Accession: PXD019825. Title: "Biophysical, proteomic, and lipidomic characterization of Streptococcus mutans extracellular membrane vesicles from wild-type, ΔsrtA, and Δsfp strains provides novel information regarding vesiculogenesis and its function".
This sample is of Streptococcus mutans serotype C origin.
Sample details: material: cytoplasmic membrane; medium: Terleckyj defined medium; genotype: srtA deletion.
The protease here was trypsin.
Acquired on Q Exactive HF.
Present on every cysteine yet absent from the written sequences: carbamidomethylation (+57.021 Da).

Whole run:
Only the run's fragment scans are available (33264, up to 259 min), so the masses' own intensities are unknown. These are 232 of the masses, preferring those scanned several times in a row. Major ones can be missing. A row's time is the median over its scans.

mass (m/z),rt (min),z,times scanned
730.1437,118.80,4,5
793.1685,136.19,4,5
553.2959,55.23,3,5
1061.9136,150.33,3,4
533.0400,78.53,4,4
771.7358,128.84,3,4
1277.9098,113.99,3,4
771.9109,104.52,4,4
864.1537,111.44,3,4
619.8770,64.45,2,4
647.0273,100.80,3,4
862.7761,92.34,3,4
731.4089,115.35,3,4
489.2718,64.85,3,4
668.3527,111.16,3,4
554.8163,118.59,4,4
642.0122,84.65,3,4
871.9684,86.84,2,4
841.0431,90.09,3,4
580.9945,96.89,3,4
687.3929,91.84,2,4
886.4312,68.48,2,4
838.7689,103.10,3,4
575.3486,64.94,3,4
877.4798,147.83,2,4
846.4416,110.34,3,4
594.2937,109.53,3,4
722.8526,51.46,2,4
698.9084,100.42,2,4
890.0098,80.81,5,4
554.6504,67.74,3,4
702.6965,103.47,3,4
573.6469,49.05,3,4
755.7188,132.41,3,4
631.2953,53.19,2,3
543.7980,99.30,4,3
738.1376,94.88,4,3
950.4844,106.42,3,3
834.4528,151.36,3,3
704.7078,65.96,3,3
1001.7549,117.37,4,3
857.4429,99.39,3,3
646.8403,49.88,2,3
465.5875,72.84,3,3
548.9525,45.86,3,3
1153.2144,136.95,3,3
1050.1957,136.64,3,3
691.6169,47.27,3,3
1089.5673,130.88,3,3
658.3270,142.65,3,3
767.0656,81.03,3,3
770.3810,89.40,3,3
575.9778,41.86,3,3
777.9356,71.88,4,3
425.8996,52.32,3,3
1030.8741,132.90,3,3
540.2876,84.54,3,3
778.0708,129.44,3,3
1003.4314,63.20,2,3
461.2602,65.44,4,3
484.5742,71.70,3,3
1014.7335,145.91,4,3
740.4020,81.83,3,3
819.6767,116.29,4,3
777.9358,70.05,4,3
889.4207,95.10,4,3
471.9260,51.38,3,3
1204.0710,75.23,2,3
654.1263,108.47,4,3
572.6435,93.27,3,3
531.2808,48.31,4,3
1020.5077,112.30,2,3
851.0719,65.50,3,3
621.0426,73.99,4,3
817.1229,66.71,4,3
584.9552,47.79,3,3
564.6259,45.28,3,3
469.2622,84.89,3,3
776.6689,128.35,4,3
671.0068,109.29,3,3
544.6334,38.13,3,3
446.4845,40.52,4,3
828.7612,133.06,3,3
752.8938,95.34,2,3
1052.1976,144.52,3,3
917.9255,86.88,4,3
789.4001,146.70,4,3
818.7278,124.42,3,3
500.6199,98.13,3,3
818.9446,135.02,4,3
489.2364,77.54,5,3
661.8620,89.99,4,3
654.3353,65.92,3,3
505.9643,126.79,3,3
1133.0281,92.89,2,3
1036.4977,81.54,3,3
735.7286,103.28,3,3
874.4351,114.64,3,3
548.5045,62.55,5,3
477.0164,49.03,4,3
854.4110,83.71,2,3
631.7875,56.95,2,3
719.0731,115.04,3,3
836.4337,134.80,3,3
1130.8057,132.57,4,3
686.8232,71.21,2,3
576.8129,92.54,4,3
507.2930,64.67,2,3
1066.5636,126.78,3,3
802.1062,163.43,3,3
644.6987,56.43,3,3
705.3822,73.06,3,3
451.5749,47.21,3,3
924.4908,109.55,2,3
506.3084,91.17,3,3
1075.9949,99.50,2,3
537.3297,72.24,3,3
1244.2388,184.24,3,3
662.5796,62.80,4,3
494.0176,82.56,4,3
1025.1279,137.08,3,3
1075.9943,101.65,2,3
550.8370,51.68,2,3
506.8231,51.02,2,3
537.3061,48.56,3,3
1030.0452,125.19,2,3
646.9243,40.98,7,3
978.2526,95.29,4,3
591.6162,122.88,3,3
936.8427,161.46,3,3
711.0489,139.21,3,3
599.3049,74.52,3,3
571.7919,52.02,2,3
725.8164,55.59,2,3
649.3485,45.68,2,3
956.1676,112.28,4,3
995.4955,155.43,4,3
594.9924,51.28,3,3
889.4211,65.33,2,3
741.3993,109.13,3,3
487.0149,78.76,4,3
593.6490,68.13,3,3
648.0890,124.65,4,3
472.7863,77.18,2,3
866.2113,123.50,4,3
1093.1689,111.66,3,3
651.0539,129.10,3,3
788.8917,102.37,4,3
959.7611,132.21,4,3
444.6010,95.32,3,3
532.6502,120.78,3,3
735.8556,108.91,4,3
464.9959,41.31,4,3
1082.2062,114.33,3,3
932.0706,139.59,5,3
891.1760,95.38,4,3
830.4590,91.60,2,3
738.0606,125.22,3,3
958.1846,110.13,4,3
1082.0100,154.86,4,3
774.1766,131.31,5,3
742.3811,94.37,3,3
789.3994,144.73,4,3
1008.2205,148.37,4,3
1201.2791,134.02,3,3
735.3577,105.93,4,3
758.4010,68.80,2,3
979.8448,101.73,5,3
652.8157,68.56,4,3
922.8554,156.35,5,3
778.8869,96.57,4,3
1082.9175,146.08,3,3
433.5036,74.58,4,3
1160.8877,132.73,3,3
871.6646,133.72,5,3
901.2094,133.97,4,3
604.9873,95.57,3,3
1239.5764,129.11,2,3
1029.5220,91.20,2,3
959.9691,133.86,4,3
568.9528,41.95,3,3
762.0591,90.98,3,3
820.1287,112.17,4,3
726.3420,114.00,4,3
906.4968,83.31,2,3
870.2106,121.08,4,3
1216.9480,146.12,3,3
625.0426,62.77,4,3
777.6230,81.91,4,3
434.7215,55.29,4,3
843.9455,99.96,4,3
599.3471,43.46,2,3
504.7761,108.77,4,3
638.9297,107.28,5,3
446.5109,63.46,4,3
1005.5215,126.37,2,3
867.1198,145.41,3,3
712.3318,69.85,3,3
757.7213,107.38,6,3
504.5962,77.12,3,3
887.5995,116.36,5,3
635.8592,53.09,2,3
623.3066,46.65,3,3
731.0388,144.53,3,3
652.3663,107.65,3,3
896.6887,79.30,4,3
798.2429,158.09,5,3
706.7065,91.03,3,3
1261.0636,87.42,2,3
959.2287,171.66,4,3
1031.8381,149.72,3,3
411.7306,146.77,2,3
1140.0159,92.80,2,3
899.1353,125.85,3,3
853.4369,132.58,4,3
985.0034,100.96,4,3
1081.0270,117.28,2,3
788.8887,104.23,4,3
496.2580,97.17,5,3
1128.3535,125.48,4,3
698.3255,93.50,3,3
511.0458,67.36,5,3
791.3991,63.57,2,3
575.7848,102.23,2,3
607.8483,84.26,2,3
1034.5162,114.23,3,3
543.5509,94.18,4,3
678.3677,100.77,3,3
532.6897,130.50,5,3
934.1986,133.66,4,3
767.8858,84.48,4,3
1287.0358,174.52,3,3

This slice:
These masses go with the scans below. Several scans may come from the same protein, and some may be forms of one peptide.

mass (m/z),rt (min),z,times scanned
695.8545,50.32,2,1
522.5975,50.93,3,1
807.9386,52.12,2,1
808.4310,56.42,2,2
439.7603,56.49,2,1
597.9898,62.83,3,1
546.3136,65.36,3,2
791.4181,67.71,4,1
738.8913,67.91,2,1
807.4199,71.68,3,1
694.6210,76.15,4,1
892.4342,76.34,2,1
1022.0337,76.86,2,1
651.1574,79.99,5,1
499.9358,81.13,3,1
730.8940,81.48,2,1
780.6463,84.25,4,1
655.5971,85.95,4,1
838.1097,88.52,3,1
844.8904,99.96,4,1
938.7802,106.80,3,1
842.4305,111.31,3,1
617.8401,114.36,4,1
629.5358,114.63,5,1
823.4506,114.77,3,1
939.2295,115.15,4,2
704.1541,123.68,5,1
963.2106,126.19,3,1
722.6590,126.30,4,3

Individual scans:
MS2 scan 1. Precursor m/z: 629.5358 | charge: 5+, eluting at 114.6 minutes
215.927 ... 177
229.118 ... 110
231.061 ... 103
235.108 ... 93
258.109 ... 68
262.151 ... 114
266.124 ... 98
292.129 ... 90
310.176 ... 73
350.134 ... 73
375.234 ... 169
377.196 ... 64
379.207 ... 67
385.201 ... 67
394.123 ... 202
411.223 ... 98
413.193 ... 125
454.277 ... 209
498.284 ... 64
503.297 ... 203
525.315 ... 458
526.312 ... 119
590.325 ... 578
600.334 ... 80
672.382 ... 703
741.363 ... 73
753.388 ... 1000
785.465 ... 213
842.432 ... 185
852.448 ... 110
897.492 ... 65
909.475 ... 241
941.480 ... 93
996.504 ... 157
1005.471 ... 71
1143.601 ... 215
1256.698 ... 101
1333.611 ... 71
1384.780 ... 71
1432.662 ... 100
Peak labels: 672.382: y6, 525.315: y5, 785.465: y7, 454.277: y4, 413.193: internal-FAGH, 229.118: b2, 1256.698: y11, 411.223: b4-H2O, 266.124: internal-AGH, 310.176: b3-H2O, 379.207: internal-AGHI, 897.492: y16-H2O 2+
Possible sequences:
  EVVTFVHGQTAYQEAVKITEQLFAGHIK (confidence 90%)

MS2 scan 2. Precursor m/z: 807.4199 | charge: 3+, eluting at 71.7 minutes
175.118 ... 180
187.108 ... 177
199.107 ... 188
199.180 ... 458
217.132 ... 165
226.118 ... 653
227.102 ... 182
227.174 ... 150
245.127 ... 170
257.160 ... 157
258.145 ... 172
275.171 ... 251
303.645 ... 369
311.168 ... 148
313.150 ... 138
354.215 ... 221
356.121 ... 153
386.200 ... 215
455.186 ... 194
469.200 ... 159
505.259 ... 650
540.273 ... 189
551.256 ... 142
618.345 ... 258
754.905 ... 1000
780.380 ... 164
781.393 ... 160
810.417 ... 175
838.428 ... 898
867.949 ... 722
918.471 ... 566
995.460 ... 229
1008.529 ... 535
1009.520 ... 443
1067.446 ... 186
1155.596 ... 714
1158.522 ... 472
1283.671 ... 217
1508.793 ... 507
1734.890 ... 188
Peak labels: 754.905: y13 2+, 838.428: y7, 867.949: y15 2+, 1155.596: y10, 226.118: b3-H2O, 505.259: y4, 918.471: y16 2+, 1008.529: y9, 1508.793: y13, 618.345: y5, 275.171: y2, 1283.671: y11, 386.200: y3-H2O, 455.186: b5-NH3, 1734.890: y15, 199.107: internal-TP, 227.102: internal-PE, 187.108: b2, 810.417: y14-H2O 2+, 258.145: y2-NH3, 781.393: y6, 257.160: y2-H2O
Possible sequences:
  VSGNNLTPEPQKFGIGYITEQK (confidence 90%)

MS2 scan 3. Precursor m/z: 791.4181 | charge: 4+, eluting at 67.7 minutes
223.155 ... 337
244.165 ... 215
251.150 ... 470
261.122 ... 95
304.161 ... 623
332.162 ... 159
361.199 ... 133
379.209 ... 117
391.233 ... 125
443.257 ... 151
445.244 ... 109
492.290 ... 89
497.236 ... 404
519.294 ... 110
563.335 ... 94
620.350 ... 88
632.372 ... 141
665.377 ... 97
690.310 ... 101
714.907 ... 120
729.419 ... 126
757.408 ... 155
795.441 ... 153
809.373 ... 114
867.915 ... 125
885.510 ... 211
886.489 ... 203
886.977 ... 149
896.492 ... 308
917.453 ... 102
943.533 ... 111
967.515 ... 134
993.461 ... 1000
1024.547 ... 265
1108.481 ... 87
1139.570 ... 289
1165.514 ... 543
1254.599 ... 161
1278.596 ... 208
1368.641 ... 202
Peak labels: 993.461: y8, 304.161: y2, 1165.514: y10, 251.150: b2, 497.236: y8 2+, 223.155: a2, 1139.570: y22 2+, 885.510: b8, 1278.596: y11, 886.489: b18 2+, 332.162: internal-PYA, 757.408: b7, 443.257: b8 2+, 361.199: b3-H2O, 729.419: a7, 867.915: y17 2+, 714.907: b13 2+, 379.209: b3, 809.373: y6, 445.244: internal-PYAL, 917.453: y18 2+, 690.310: internal-PSFKDD, 665.377: b12 2+, 261.122: internal-PY, 563.335: b5, 492.290: b4, 620.350: b6, 1108.481: y9
Possible sequences:
  HLQLAGHKPYALVGGATGLIGDPSFKDDER (confidence 90%)

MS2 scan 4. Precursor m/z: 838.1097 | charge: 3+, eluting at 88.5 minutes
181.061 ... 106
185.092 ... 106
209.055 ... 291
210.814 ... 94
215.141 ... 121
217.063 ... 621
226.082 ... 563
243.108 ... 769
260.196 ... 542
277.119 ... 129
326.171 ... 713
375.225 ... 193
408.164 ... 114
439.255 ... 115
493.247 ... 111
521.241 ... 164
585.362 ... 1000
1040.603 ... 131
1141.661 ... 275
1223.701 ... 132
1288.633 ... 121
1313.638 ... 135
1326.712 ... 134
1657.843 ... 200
Peak labels: 585.362: y5, 243.108: b2, 326.171: internal-PID, 226.082: b2-NH3, 260.196: y2, 1141.661: y10, 375.225: y3, 1040.603: y9, 215.141: internal-TL, 439.255: internal-PIDI
Possible sequences:
  NQTTGLLQTYNHTLENVPIDIK (confidence 90%)

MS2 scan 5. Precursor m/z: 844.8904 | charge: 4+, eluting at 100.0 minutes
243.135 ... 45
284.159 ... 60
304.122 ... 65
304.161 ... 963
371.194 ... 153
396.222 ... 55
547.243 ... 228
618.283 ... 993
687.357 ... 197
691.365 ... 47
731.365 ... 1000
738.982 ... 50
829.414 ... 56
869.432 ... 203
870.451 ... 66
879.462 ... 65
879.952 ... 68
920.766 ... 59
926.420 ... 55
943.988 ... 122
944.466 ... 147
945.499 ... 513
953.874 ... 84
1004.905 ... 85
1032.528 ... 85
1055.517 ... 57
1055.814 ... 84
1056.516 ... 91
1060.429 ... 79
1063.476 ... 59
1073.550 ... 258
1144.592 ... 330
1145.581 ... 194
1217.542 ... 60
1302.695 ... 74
Peak labels: 618.283: y5, 304.161: y2, 547.243: y4
Possible sequences:
  [Acetyl]-GCLLCYNQAM[Oxidation]DKKTLIQTFYDHADQER (confidence 50%)
  GCLLCYNQAM[Oxidation]DK[Acetyl]KTLIQTFYDHADQER (confidence 5%)
Positional isomers that this scan does not fully resolve.

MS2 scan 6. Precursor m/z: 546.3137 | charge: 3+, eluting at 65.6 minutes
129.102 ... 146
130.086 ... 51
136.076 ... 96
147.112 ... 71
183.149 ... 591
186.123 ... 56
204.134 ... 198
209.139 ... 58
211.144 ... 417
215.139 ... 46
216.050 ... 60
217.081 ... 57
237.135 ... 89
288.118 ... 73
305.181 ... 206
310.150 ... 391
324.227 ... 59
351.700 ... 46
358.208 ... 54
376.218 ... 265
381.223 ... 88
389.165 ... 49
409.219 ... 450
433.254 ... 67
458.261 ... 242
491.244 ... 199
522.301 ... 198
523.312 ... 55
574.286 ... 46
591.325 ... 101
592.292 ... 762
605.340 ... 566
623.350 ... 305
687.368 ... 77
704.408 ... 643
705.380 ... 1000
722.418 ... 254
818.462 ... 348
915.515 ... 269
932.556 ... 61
Peak labels: 705.380: y7, 592.292: y6, 704.408: b7-H2O, 183.149: internal-PL-CO, 605.340: b6-H2O, 409.219: b4, 211.144: internal-PL, 310.150: b3, 818.462: y8, 623.350: b6, 915.515: y9, 376.218: y4, 722.418: b7, 458.261: y9 2+, 305.181: y3, 491.244: y5, 204.134: y2, 522.301: b5, 129.102: y1-H2O, 237.135: internal-HV, 381.223: a4, 687.368: y7-H2O, 288.118: internal-TDA, 147.112: y1, 932.556: b9, 324.227: internal-PLI, 209.139: internal-HV-CO, 217.081: internal-TD, 186.123: y2-H2O, 358.208: y4-H2O, 130.086: y1-NH3, 389.165: internal-TDAT, 574.286: y6-H2O, 215.139: internal-IT
Possible sequences:
  TAHVITVPLITDATGK (confidence 99%)

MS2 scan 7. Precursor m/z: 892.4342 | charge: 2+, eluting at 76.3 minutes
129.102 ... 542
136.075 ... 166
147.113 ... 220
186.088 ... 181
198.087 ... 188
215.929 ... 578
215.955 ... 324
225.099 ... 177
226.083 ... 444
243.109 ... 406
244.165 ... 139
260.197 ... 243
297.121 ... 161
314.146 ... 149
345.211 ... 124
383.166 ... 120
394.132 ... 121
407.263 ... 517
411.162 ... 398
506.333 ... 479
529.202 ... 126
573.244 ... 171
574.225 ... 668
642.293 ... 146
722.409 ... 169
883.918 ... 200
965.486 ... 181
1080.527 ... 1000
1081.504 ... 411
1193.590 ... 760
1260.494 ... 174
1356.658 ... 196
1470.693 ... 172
Peak labels: 1080.527: y9, 1193.590: y10, 574.225: b5-NH3, 129.102: y1-H2O, 407.263: y3, 506.333: y4, 226.083: b2-NH3, 243.109: b2, 411.162: b4-NH3, 260.197: y2, 147.113: y1, 883.918: precursor-NH3 2+, 1356.658: y11, 186.088: internal-NA, 965.486: y8, 225.099: b2-H2O, 1260.494: b11-H2O, 1470.693: y12, 573.244: b5-H2O, 722.409: y6, 136.075: immonium Y, 297.121: b3-NH3, 314.146: b3
Possible sequences:
  QNANYIDNETDVFLK (confidence 90%)

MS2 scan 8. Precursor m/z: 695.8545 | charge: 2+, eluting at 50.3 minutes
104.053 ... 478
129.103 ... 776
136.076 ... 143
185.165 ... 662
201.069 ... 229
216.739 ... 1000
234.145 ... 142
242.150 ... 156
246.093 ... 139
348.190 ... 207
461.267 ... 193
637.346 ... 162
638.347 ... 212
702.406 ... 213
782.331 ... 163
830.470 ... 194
Peak labels: 129.103: y1-H2O, 104.053: immonium M, 702.406: y6, 348.190: y3, 830.470: y7, 461.267: y4, 234.145: y2, 246.093: b2
Possible sequences:
  MNDSIQIQINSK (confidence 99%)

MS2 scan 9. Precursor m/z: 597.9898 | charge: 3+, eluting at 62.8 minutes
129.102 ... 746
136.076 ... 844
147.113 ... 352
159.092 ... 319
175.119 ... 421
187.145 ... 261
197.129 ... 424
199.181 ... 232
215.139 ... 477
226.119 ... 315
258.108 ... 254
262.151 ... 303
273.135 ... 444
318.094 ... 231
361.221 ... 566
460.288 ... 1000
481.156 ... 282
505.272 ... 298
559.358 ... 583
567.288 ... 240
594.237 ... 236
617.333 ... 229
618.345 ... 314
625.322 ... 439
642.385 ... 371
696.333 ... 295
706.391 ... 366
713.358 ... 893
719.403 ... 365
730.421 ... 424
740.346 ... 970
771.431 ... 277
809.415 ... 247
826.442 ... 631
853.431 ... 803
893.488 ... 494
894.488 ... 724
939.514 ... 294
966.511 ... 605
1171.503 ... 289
Peak labels: 740.346: y6, 713.358: b6, 136.076: immonium Y, 853.431: y7, 129.102: y1-H2O, 826.442: b7, 966.511: y8, 625.322: y5, 147.113: y1, 696.333: b6-NH3, 481.156: internal-DSDY, 809.415: b7-NH3, 567.288: b5-NH3, 318.094: internal-DSD
Possible sequences:
  KLNNNEILLDSDYIK (confidence 90%)

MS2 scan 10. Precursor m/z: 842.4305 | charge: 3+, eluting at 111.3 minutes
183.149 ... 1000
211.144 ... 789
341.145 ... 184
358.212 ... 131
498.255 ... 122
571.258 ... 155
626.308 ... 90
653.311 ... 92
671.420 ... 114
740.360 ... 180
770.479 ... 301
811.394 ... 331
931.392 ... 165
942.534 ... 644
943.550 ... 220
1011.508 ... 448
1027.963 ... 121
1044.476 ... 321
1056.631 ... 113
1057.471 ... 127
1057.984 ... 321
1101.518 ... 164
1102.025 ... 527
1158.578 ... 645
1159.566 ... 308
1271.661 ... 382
Peak labels: 183.149: a2, 211.144: b2, 1158.578: y11, 1011.508: y10, 1271.661: y12, 811.394: y8, 740.360: y7, 1101.518: y20 2+, 358.212: internal-PIF, 498.255: y4, 626.308: y6
Possible sequences:
  IPIFGICMGHQLFSLANGASTYK (confidence 90%)

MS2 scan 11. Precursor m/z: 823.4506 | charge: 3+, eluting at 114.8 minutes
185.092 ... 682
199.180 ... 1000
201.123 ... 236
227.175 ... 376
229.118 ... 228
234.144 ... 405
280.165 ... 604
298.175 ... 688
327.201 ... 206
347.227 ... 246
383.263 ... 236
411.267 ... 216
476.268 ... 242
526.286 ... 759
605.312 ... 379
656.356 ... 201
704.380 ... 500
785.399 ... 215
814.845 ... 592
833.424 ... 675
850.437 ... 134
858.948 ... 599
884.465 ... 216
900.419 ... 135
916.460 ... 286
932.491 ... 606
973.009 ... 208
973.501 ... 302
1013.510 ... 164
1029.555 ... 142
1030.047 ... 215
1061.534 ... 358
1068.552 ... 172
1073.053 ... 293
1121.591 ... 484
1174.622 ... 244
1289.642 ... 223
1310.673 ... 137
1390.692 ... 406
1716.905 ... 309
Peak labels: 199.180: a2, 526.286: internal-PSIID, 298.175: internal-LPS, 185.092: internal-PS, 833.424: y7, 932.491: y8, 280.165: internal-LPS-H2O, 858.948: y15 2+, 704.380: y6, 1121.591: y20 2+, 1390.692: y12, 234.144: y2, 605.312: y5, 227.175: b2, 1061.534: y9, 1716.905: y15, 1073.053: y19 2+, 916.460: y16 2+, 347.227: y3, 1174.622: y10, 476.268: y4, 201.123: internal-SI, 229.118: internal-ID, 1289.642: y11, 973.009: y17 2+, 327.201: internal-PTK, 656.356: internal-PTKTDL, 1029.555: y18 2+, 850.437: y15-NH3 2+
Possible sequences:
  ILPSIIDPTKTDLEVEVEELSK (confidence 99%)

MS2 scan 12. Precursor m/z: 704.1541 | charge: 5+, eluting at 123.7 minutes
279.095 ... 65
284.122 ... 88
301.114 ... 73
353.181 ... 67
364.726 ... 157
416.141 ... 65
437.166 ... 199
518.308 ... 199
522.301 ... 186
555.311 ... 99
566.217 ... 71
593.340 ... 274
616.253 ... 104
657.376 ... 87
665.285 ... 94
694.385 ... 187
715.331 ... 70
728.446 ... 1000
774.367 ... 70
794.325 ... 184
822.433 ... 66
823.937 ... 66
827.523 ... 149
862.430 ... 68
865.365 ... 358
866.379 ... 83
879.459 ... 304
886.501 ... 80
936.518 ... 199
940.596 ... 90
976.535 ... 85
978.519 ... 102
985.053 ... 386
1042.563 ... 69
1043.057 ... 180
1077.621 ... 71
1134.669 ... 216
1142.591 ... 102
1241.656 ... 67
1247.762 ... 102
Peak labels: 728.446: y6, 985.053: y18 2+, 1134.669: y10, 437.166: internal-TGYD, 936.518: y17 2+, 518.308: y4, 364.726: y6 2+, 827.523: y7, 616.253: b6, 1247.762: y11, 940.596: y8, 976.535: y18-NH3 2+, 301.114: internal-DGQ, 715.331: b7, 1042.563: y19 2+, 279.095: internal-YD, 416.141: internal-DDGQ
Possible sequences:
  SLDDGQVSFYTGYDPTADSLHLGHLVPILVMR (confidence 90%)

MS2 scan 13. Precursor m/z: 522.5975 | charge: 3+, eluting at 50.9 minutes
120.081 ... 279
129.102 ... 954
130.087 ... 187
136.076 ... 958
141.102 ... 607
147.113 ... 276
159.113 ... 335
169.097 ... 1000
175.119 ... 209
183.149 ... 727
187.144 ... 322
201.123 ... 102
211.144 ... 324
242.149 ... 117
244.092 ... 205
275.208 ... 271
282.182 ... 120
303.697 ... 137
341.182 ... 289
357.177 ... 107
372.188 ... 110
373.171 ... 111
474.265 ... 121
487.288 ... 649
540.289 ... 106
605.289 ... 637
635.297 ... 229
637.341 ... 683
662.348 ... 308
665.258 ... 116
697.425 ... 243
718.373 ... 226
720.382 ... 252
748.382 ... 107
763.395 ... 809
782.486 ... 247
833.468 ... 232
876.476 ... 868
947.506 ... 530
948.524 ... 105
Peak labels: 136.076: immonium Y, 129.102: y1-H2O, 605.289: y5, 147.113: y1, 718.373: y6, 130.087: y1-NH3, 242.149: b2, 373.171: y3-NH3, 372.188: y3-H2O, 357.177: b3
Possible sequences:
  IQDLTYNLSQQDK (confidence 90%)

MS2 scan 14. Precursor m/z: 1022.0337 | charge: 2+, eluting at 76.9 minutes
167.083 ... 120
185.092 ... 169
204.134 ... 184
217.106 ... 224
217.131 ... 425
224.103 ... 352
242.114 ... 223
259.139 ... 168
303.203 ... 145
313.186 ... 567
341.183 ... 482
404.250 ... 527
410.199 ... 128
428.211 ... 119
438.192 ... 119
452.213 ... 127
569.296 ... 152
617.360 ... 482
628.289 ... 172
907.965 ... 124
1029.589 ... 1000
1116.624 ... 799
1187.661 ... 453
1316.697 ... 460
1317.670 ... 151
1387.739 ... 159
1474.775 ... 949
Peak labels: 1029.589: y10, 1474.775: y15, 1116.624: y11, 404.250: y4, 341.183: internal-PSGV, 617.360: y6, 1316.697: y13, 1187.661: y12, 224.103: internal-PSG-H2O, 242.114: internal-PSG, 204.134: y2, 185.092: internal-PS, 1387.739: y14, 569.296: b6, 303.203: y3, 452.213: b5-H2O, 167.083: internal-PS-H2O, 428.211: internal-PSGVS
Possible sequences:
  DLPSGVSAEASPTTINVTVGK (confidence 99%)

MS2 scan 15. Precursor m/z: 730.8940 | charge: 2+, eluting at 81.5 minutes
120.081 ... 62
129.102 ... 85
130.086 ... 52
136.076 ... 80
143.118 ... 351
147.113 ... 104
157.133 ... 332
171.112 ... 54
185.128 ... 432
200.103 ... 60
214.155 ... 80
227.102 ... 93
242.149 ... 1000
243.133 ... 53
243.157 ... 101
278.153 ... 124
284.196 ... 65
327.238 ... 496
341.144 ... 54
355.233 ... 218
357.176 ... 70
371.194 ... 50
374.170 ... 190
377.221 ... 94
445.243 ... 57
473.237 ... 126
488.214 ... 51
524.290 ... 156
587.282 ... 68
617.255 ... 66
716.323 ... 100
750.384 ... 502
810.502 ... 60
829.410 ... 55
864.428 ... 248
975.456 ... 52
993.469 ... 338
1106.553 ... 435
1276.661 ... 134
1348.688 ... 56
Peak labels: 242.149: b3, 750.384: y6, 327.238: a4, 1106.553: y9, 185.128: b2, 143.118: internal-GI-CO, 993.469: y8, 157.133: a2, 864.428: y7, 355.233: b4, 374.170: internal-PEF, 524.290: y4, 1276.661: y11, 473.237: internal-PEFV, 278.153: y2, 147.113: y1, 377.221: y3, 227.102: internal-PE, 129.102: y1-H2O, 214.155: a3, 357.176: internal-IEN, 284.196: internal-GII, 120.081: immonium F, 341.144: internal-ENP, 171.112: internal-GI, 243.133: internal-IE, 130.086: y1-NH3, 975.456: y8-H2O, 488.214: internal-NPEF
Possible sequences:
  IAGIIENPEFVMK (confidence 99%)

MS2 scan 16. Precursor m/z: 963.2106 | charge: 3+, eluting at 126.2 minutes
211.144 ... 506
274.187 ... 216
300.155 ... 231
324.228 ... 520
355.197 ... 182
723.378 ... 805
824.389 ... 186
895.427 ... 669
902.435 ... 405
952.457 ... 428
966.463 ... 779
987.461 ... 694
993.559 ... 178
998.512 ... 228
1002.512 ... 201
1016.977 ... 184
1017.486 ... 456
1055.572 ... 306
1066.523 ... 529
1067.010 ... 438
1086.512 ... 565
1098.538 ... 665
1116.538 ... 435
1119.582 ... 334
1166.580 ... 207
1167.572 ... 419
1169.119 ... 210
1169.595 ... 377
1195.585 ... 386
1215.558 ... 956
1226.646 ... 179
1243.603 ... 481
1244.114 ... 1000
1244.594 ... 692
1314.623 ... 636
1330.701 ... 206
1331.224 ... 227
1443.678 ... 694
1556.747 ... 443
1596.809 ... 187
Peak labels: 211.144: b2-NH3, 1119.582: y20 2+, 998.512: y18 2+, 1169.119: y21 2+, 1330.701: y24 2+, 1596.809: y14, 993.559: y8
Possible sequences:
  KVPIIVELTGQINSSLSDIRYELATK (confidence 60%)

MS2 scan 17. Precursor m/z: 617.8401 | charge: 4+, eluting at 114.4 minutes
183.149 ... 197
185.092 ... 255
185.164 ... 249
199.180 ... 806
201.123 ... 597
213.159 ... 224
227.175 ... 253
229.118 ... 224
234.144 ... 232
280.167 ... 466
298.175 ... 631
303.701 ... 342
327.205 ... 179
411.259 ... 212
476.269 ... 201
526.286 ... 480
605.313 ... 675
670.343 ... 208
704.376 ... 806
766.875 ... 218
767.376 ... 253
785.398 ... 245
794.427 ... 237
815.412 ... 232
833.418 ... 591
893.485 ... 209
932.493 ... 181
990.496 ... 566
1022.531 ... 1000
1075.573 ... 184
Same neutral mass as scan 11, in a different charge state and at about the same time. Shared peaks include that scan's b2, y2, y4, y5, y6, y7 and y8.
Peak labels: 704.376: y6, 199.180: a2, 605.313: y5, 298.175: internal-LPS, 833.418: y7, 526.286: internal-PSIID, 280.167: internal-LPS-H2O, 227.175: b2, 815.412: y7-H2O, 234.144: y2, 411.259: b4, 476.269: y4, 932.493: y8
Possible sequences:
  ILPSIIDPTKTDLEVEVEELSK (confidence 90%)

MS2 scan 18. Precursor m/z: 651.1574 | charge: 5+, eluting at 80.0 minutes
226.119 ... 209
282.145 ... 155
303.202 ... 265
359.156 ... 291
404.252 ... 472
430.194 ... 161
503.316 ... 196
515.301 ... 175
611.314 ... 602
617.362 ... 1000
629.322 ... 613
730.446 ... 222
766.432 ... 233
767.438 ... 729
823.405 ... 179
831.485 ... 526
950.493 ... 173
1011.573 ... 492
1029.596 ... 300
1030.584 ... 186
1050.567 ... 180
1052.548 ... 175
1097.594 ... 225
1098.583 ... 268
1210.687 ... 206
Relative to scan 14, this peptide measures about 1208.70 Da heavier. The peaks in common include that scan's y3, y4, y6 and y10.
Peak labels: 617.362: y6, 629.322: b6, 611.314: b6-H2O, 831.485: y8, 1011.573: y10-H2O, 404.252: y4, 1029.596: y10, 359.156: internal-SAEA, 303.202: y3, 730.446: y7, 503.316: y5, 515.301: y10 2+, 950.493: b9-H2O
Possible sequences:
  EGTNKVPLEIKDLPSGVSAEASPTTINVTVGK (confidence 90%)

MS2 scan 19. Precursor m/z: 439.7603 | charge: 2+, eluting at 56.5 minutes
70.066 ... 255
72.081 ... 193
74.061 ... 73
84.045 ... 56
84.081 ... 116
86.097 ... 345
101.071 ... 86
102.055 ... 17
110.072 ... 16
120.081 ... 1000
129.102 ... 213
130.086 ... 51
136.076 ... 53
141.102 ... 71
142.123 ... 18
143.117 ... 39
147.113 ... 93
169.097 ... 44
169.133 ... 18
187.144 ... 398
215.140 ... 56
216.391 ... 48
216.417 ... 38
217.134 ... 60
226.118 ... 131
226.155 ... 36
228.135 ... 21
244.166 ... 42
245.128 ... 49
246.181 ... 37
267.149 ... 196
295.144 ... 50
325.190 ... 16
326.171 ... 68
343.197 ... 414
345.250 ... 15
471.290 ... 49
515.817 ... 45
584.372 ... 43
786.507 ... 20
Peak labels: 120.081: immonium F, 343.197: y3, 86.097: immonium L/I, 70.066: immonium P, 267.149: a2, 72.081: immonium V, 226.118: internal-PQ, 84.081: immonium K-NH3, 101.071: immonium Q, 326.171: y3-NH3, 84.045: immonium Q-NH3, 295.144: b2, 471.290: y4, 584.372: y5, 226.155: internal-KP, 228.135: y2-H2O, 325.190: y3-H2O
Possible sequences:
  FFIKPQV (confidence 90%)

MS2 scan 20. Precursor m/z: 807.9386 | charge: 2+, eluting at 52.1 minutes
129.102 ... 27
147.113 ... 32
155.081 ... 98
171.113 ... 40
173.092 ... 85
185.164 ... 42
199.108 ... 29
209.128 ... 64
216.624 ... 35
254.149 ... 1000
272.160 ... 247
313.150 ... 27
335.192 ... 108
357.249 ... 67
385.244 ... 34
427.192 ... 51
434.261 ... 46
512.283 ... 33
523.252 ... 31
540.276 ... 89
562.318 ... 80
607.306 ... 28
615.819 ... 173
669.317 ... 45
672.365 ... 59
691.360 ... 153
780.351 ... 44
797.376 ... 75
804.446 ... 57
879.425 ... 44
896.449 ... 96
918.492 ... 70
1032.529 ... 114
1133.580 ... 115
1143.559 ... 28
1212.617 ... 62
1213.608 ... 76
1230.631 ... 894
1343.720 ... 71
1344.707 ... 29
Peak labels: 254.149: b3-H2O, 1230.631: y11, 272.160: b3, 615.819: y11 2+, 691.360: y6, 1133.580: y10, 1032.529: y9, 335.192: y3, 155.081: b2-H2O, 540.276: internal-PTNNI, 173.092: b2, 562.318: y5, 1213.608: y11-NH3, 1343.720: y12, 918.492: y8, 357.249: a4, 1212.617: y11-H2O, 672.365: y12 2+, 804.446: y7, 427.192: internal-PTNN, 434.261: y4, 669.317: internal-PTNNIE, 171.113: internal-PT-CO, 385.244: b4, 147.113: y1, 199.108: internal-PT, 607.306: y11-NH3 2+, 129.102: y1-H2O, 313.150: internal-PTN
Possible sequences:
  ATVLPTNNIEQVSTK (confidence 99%)

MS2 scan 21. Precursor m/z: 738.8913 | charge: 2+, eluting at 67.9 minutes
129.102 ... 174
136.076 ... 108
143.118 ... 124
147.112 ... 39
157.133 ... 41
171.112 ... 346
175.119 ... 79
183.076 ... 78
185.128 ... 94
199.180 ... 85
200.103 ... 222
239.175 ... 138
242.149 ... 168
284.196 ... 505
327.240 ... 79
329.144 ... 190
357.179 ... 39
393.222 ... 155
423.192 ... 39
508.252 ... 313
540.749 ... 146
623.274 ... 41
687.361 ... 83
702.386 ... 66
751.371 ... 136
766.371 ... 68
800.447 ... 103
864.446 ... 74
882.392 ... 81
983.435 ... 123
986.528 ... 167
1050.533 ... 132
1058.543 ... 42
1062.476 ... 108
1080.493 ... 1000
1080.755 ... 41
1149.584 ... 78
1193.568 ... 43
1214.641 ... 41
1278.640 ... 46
Compared with scan 15, this peptide measures about 15.99 Da heavier. The peaks in common include scan 15's b2, b3 and y1. Moved by the same mass: that scan's y6 to 766.371.
Peak labels: 129.102: y1-H2O, 242.149: b3, 185.128: b2, 766.371: y6, 1058.543: y9-CH4SO, 157.133: a2, 147.112: y1
Possible sequences:
  IAGIIENPEFVM[Oxidation]K (confidence 90%)

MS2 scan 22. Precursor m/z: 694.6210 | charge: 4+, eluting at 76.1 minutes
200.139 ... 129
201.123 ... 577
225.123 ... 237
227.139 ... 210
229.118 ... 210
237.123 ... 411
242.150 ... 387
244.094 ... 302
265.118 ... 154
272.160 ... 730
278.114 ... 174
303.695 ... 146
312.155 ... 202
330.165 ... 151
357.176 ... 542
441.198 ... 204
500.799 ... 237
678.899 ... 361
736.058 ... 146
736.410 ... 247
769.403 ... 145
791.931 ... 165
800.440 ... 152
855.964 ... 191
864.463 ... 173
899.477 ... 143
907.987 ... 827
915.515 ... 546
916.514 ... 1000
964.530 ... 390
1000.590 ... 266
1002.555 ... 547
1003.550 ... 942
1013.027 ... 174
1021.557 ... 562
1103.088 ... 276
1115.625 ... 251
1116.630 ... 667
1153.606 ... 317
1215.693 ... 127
Peak labels: 907.987: y15 2+, 201.123: internal-LS, 1021.557: y17 2+, 357.176: b3, 237.123: internal-TY-CO, 964.530: y16 2+, 242.150: b2, 678.899: y11 2+, 1153.606: y19 2+, 244.094: internal-QD, 1103.088: y18 2+, 1000.590: y8, 1115.625: y9, 736.410: y12 2+, 500.799: y8 2+, 225.123: b2-NH3, 229.118: internal-DL, 312.155: internal-DLT-H2O, 855.964: y14-NH3 2+, 278.114: internal-YN, 1013.027: y17-NH3 2+, 864.463: y14 2+, 791.931: y13-NH3 2+, 265.118: internal-TY, 800.440: y13 2+, 330.165: internal-DLT, 769.403: y19 3+, 899.477: y15-NH3 2+
Possible sequences:
  IQDLTYNLSQQDKIDNELTVIRR (confidence 99%)

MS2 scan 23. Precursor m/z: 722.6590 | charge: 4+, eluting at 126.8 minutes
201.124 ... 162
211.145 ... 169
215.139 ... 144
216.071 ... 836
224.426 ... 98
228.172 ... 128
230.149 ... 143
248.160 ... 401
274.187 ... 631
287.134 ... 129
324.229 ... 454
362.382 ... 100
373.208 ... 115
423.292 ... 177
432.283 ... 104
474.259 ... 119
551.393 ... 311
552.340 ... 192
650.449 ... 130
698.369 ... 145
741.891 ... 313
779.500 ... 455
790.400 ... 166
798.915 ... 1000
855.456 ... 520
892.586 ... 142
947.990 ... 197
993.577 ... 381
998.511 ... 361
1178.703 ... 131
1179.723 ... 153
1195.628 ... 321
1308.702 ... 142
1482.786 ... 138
Peak labels: 798.915: y14 2+, 855.456: y15 2+, 779.500: b7, 324.229: internal-PII, 248.160: y2, 993.577: y8, 998.511: y18 2+, 1195.628: y10, 741.891: y13 2+, 551.393: b5, 947.990: y17 2+, 552.340: internal-PIIVE, 211.145: b2-NH3, 790.400: y14-NH3 2+, 201.124: internal-SL, 698.369: y12 2+, 215.139: internal-LT, 230.149: y2-H2O, 1308.702: y11, 892.586: b8, 1482.786: y13, 1178.703: b11, 650.449: b6, 287.134: internal-TGQ, 228.172: b2, 432.283: y4
Possible sequences:
  KVPIIVELTGQINSSLSDIRYELATK (confidence 99%)

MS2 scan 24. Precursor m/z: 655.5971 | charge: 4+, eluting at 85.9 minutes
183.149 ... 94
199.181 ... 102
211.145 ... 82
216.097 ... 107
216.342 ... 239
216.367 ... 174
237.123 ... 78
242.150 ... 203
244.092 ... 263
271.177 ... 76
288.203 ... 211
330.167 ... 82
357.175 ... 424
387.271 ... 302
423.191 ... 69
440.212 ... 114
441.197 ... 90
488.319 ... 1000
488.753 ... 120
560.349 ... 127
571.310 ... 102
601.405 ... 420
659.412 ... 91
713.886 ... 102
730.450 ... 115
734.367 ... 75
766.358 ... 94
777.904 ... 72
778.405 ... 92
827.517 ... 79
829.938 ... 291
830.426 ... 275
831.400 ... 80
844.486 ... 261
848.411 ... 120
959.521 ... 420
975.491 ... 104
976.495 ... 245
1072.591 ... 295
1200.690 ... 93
Compared with scan 22, the neutral mass is about 156.10 Da lighter. Recurring here: that scan's b2 and b3. Shifted by that mass, divided by the ion's charge: that scan's y8 to 844.486 (y7 here), y9 to 959.521 (y8 here), y15 2+ to 829.938 (y14 2+ here).
Peak labels: 488.319: y4, 357.175: b3, 601.405: y5, 959.521: y8, 387.271: y3, 1072.591: y9, 829.938: y14 2+, 244.092: internal-QD, 844.486: y7, 288.203: y2, 242.150: b2, 848.411: b7, 730.450: y6, 216.097: internal-SQ, 713.886: y12-NH3 2+, 571.310: b5, 1200.690: y10, 778.405: y13-NH3 2+ isotope, 330.167: internal-DLT, 831.400: b7-NH3, 271.177: y2-NH3, 734.367: b6, 777.904: y13-NH3 2+
Possible sequences:
  IQDLTYNLSQQDKIDNELTVIR (confidence 99%)

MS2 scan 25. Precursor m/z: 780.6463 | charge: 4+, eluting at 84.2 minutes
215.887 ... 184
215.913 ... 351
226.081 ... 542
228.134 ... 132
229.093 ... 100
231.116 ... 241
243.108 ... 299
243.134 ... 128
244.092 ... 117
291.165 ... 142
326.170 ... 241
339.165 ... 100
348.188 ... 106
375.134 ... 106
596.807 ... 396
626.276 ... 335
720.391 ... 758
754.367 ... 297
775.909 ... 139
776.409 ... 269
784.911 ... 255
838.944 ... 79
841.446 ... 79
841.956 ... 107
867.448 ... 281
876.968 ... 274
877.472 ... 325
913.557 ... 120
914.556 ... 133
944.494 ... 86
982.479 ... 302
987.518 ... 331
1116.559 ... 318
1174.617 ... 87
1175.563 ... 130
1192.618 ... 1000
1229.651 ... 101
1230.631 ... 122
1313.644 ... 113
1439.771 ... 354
Relative to scan 4, this peptide measures about 607.25 Da heavier. Recurring here: that scan's b2. Shifted by that mass: scan 4's y2 to 867.448 (y7 here), y3 to 982.479 (y8 here), y5 to 1192.618 (y10 here).
Peak labels: 1192.618: y10, 226.081: b2-NH3, 596.807: y10 2+, 626.276: y5, 982.479: y8, 243.108: b2, 754.367: y6, 867.448: y7, 326.170: internal-PID, 348.188: y3, 1174.617: y10-H2O
Possible sequences:
  NQTTGLLQTYNHTLENVPIDIKYDSNK (confidence 90%)

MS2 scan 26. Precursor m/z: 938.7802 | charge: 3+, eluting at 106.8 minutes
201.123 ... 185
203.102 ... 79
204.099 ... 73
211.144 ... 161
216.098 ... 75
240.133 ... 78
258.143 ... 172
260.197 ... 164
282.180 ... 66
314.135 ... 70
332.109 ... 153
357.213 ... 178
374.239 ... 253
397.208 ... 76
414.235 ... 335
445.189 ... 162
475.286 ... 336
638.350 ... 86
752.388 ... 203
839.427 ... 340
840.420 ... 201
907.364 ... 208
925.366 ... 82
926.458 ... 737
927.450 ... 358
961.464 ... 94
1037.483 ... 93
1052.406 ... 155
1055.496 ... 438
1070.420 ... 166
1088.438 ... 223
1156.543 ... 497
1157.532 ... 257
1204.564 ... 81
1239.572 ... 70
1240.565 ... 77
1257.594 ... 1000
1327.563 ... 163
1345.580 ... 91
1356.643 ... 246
Peak labels: 1257.594: y11, 926.458: y8, 1156.543: y10, 1055.496: y9, 839.427: y7, 475.286: y4, 374.239: y3, 1088.438: b9, 907.364: b8-H2O, 752.388: y6, 201.123: b2, 357.213: y3-NH3, 258.143: internal-ISG, 1070.420: b9-H2O, 260.197: y2, 1327.563: b12-H2O, 445.189: b4, 332.109: internal-SED, 1037.483: y9-H2O, 1345.580: b12, 638.350: y5, 925.366: b8, 203.102: internal-TT, 240.133: internal-ISG-H2O, 1240.565: y11-NH3, 216.098: internal-TN, 1239.572: y11-H2O
Possible sequences:
  LSEDYDTTYISGLVTTESSNYTNLK (confidence 99%)

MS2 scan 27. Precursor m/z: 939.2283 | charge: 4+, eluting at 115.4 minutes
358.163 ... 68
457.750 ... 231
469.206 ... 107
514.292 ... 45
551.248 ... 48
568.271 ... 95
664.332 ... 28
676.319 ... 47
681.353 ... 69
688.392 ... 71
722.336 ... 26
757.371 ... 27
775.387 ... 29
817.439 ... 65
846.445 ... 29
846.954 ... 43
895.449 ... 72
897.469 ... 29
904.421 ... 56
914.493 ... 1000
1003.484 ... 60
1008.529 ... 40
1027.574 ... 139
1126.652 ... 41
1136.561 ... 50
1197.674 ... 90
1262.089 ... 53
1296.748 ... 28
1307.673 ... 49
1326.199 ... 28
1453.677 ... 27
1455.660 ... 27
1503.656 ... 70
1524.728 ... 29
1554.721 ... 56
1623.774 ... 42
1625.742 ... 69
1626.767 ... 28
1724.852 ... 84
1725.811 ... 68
Peak labels: 914.493: y8, 457.750: y8 2+, 1027.574: y9, 469.206: internal-PENQ, 568.271: internal-PENQV, 1197.674: y11, 688.392: y6, 681.353: internal-PENQVL, 817.439: y7, 1003.484: b10, 904.421: b9, 676.319: b7, 514.292: y9 2+, 1126.652: y10, 897.469: y8-NH3, 1524.728: b29-H2O 2+, 775.387: b8, 1296.748: y12, 757.371: b8-H2O
Possible sequences:
  ISTSASEVEVTSDESTIEQIDHVVAVLPENQVLSK (confidence 90%)

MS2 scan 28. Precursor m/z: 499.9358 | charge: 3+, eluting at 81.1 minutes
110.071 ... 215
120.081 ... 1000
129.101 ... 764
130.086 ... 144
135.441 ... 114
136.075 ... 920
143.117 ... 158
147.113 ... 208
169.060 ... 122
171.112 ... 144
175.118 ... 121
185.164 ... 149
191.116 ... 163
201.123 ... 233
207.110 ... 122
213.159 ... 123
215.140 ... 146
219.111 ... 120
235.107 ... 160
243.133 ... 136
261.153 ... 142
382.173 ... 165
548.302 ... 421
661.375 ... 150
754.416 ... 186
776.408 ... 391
Peak labels: 120.081: immonium F, 136.075: immonium Y, 129.101: y1-H2O, 548.302: y5, 776.408: y7, 147.113: y1, 382.173: b3, 191.116: a2, 235.107: internal-YA, 143.117: internal-AV-CO, 661.375: y6, 171.112: internal-AV, 130.086: y1-NH3, 207.110: internal-YA-CO, 219.111: b2
Possible sequences:
  AFYAVAVDLAQTTK (confidence 90%)

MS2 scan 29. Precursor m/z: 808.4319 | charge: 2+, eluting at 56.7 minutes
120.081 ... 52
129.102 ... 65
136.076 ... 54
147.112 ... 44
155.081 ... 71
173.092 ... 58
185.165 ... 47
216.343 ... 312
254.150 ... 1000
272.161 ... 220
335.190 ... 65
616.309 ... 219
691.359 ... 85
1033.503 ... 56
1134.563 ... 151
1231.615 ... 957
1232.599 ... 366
Compared with scan 20, the neutral mass is about 0.99 Da heavier. Shared peaks include scan 20's b2, b3, y1, y3 and y6. Shifted by that mass, divided by the ion's charge: that scan's y9 to 1033.503, y10 to 1134.563, y11 to 1231.615, y11 2+ to 616.309.
Peak labels: 254.150: b3-H2O, 1231.615: y11, 272.161: b3, 616.309: y11 2+, 1134.563: y10, 691.359: y6, 155.081: b2-H2O, 335.190: y3, 129.102: y1-H2O, 173.092: b2, 1033.503: y9, 147.112: y1
Possible sequences:
  ATVLPTN[Deamidated]NIEQVSTK (confidence 50%)
  ATVLPTNN[Deamidated]IEQVSTK (confidence 45%)
Positional isomers that this scan does not fully resolve.

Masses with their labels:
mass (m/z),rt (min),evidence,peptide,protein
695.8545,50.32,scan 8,MNDSIQIQINSK,ABC3 transporter permease C-terminal domain-containing protein (Q8DTH6)
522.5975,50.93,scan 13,IQDLTYNLSQQDK,tyrS
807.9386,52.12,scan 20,ATVLPTNNIEQVSTK,carA
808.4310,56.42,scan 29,ATVLPTN[Deamidated]NIEQVSTK (site uncertain),carA
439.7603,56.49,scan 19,FFIKPQV,abcX
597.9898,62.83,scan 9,KLNNNEILLDSDYIK,ABC3 transporter permease C-terminal domain-containing protein (Q8DTH6)
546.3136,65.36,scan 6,TAHVITVPLITDATGK,tyrS
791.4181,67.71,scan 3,HLQLAGHKPYALVGGATGLIGDPSFKDDER,tyrS
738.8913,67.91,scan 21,IAGIIENPEFVM[Oxidation]K,ABC3 transporter permease C-terminal domain-containing protein (Q8DTH6)
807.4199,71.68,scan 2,VSGNNLTPEPQKFGIGYITEQK,ABC3 transporter permease C-terminal domain-containing protein (Q8DTH6)
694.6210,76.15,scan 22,IQDLTYNLSQQDKIDNELTVIRR,tyrS
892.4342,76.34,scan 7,QNANYIDNETDVFLK,Cell wall-active antibiotics response LiaF-like C-terminal domain-containing protein (A0AAX1K3A8)
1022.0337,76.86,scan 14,DLPSGVSAEASPTTINVTVGK,YbbR-like domain-containing protein (Q8DTC5)
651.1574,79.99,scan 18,EGTNKVPLEIKDLPSGVSAEASPTTINVTVGK,YbbR-like domain-containing protein (Q8DTC5)
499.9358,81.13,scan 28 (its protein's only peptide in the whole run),AFYAVAVDLAQTTK,DUF4947 domain-containing protein (A0AAX1K200) (rests on one peptide)
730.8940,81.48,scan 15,IAGIIENPEFVMK,ABC3 transporter permease C-terminal domain-containing protein (Q8DTH6)
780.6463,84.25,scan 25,NQTTGLLQTYNHTLENVPIDIKYDSNK,YbbR-like domain-containing protein (Q8DTC5)
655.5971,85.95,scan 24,IQDLTYNLSQQDKIDNELTVIR,tyrS
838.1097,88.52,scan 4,NQTTGLLQTYNHTLENVPIDIK,YbbR-like domain-containing protein (Q8DTC5)
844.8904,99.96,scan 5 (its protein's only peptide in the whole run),[Acetyl]-GCLLCYNQAM[Oxidation]DKKTLIQTFYDHADQER (only a guess),"DNA alkylation repair protein (A0AAX1K566), if the peptide is right (rests on one peptide)"
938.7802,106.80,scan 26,LSEDYDTTYISGLVTTESSNYTNLK,ABC3 transporter permease C-terminal domain-containing protein (Q8DTH6)
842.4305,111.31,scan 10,IPIFGICMGHQLFSLANGASTYK,carA
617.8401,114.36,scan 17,ILPSIIDPTKTDLEVEVEELSK,YbbR-like domain-containing protein (Q8DTC5)
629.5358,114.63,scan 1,EVVTFVHGQTAYQEAVKITEQLFAGHIK,tyrS
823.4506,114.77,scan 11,ILPSIIDPTKTDLEVEVEELSK,YbbR-like domain-containing protein (Q8DTC5)
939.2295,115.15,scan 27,ISTSASEVEVTSDESTIEQIDHVVAVLPENQVLSK,YbbR-like domain-containing protein (Q8DTC5)
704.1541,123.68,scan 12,SLDDGQVSFYTGYDPTADSLHLGHLVPILVMR,tyrS
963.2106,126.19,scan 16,KVPIIVELTGQINSSLSDIRYELATK (uncertain),"YbbR-like domain-containing protein (Q8DTC5), if the peptide is right"
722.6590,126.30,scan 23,KVPIIVELTGQINSSLSDIRYELATK,YbbR-like domain-containing protein (Q8DTC5)

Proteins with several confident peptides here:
- Scans 1, 3, 6, 12, 13, 22 and 24: 7 peptides of Tyrosine--tRNA ligase (tyrS, Q8DS44). These scans cover residues 25-86, 213-228, 300-327 and 386-408 of its 418 residues.
- Scans 2, 8, 9, 15, 21 and 26: 5 peptides of ABC3 transporter permease C-terminal domain-containing protein (SMU_1365c, Q8DTH6). These scans cover residues 126-140, 146-157, 163-197 and 227-251 of its 781 residues.
- Scans 4, 11, 14, 17, 18, 23, 25 and 27: 7 peptides of YbbR-like domain-containing protein (SMU_1427c, Q8DTC5). These scans cover residues 36-62, 106-137, 163-197 and 214-261 of its 318 residues. Scan 16 may belong here too.
- Scans 10, 20 and 29: 2 peptides of Carbamoyl phosphate synthase small chain (carA, Q8DUP4). These scans cover residues 147-161 and 241-263 of its 362 residues.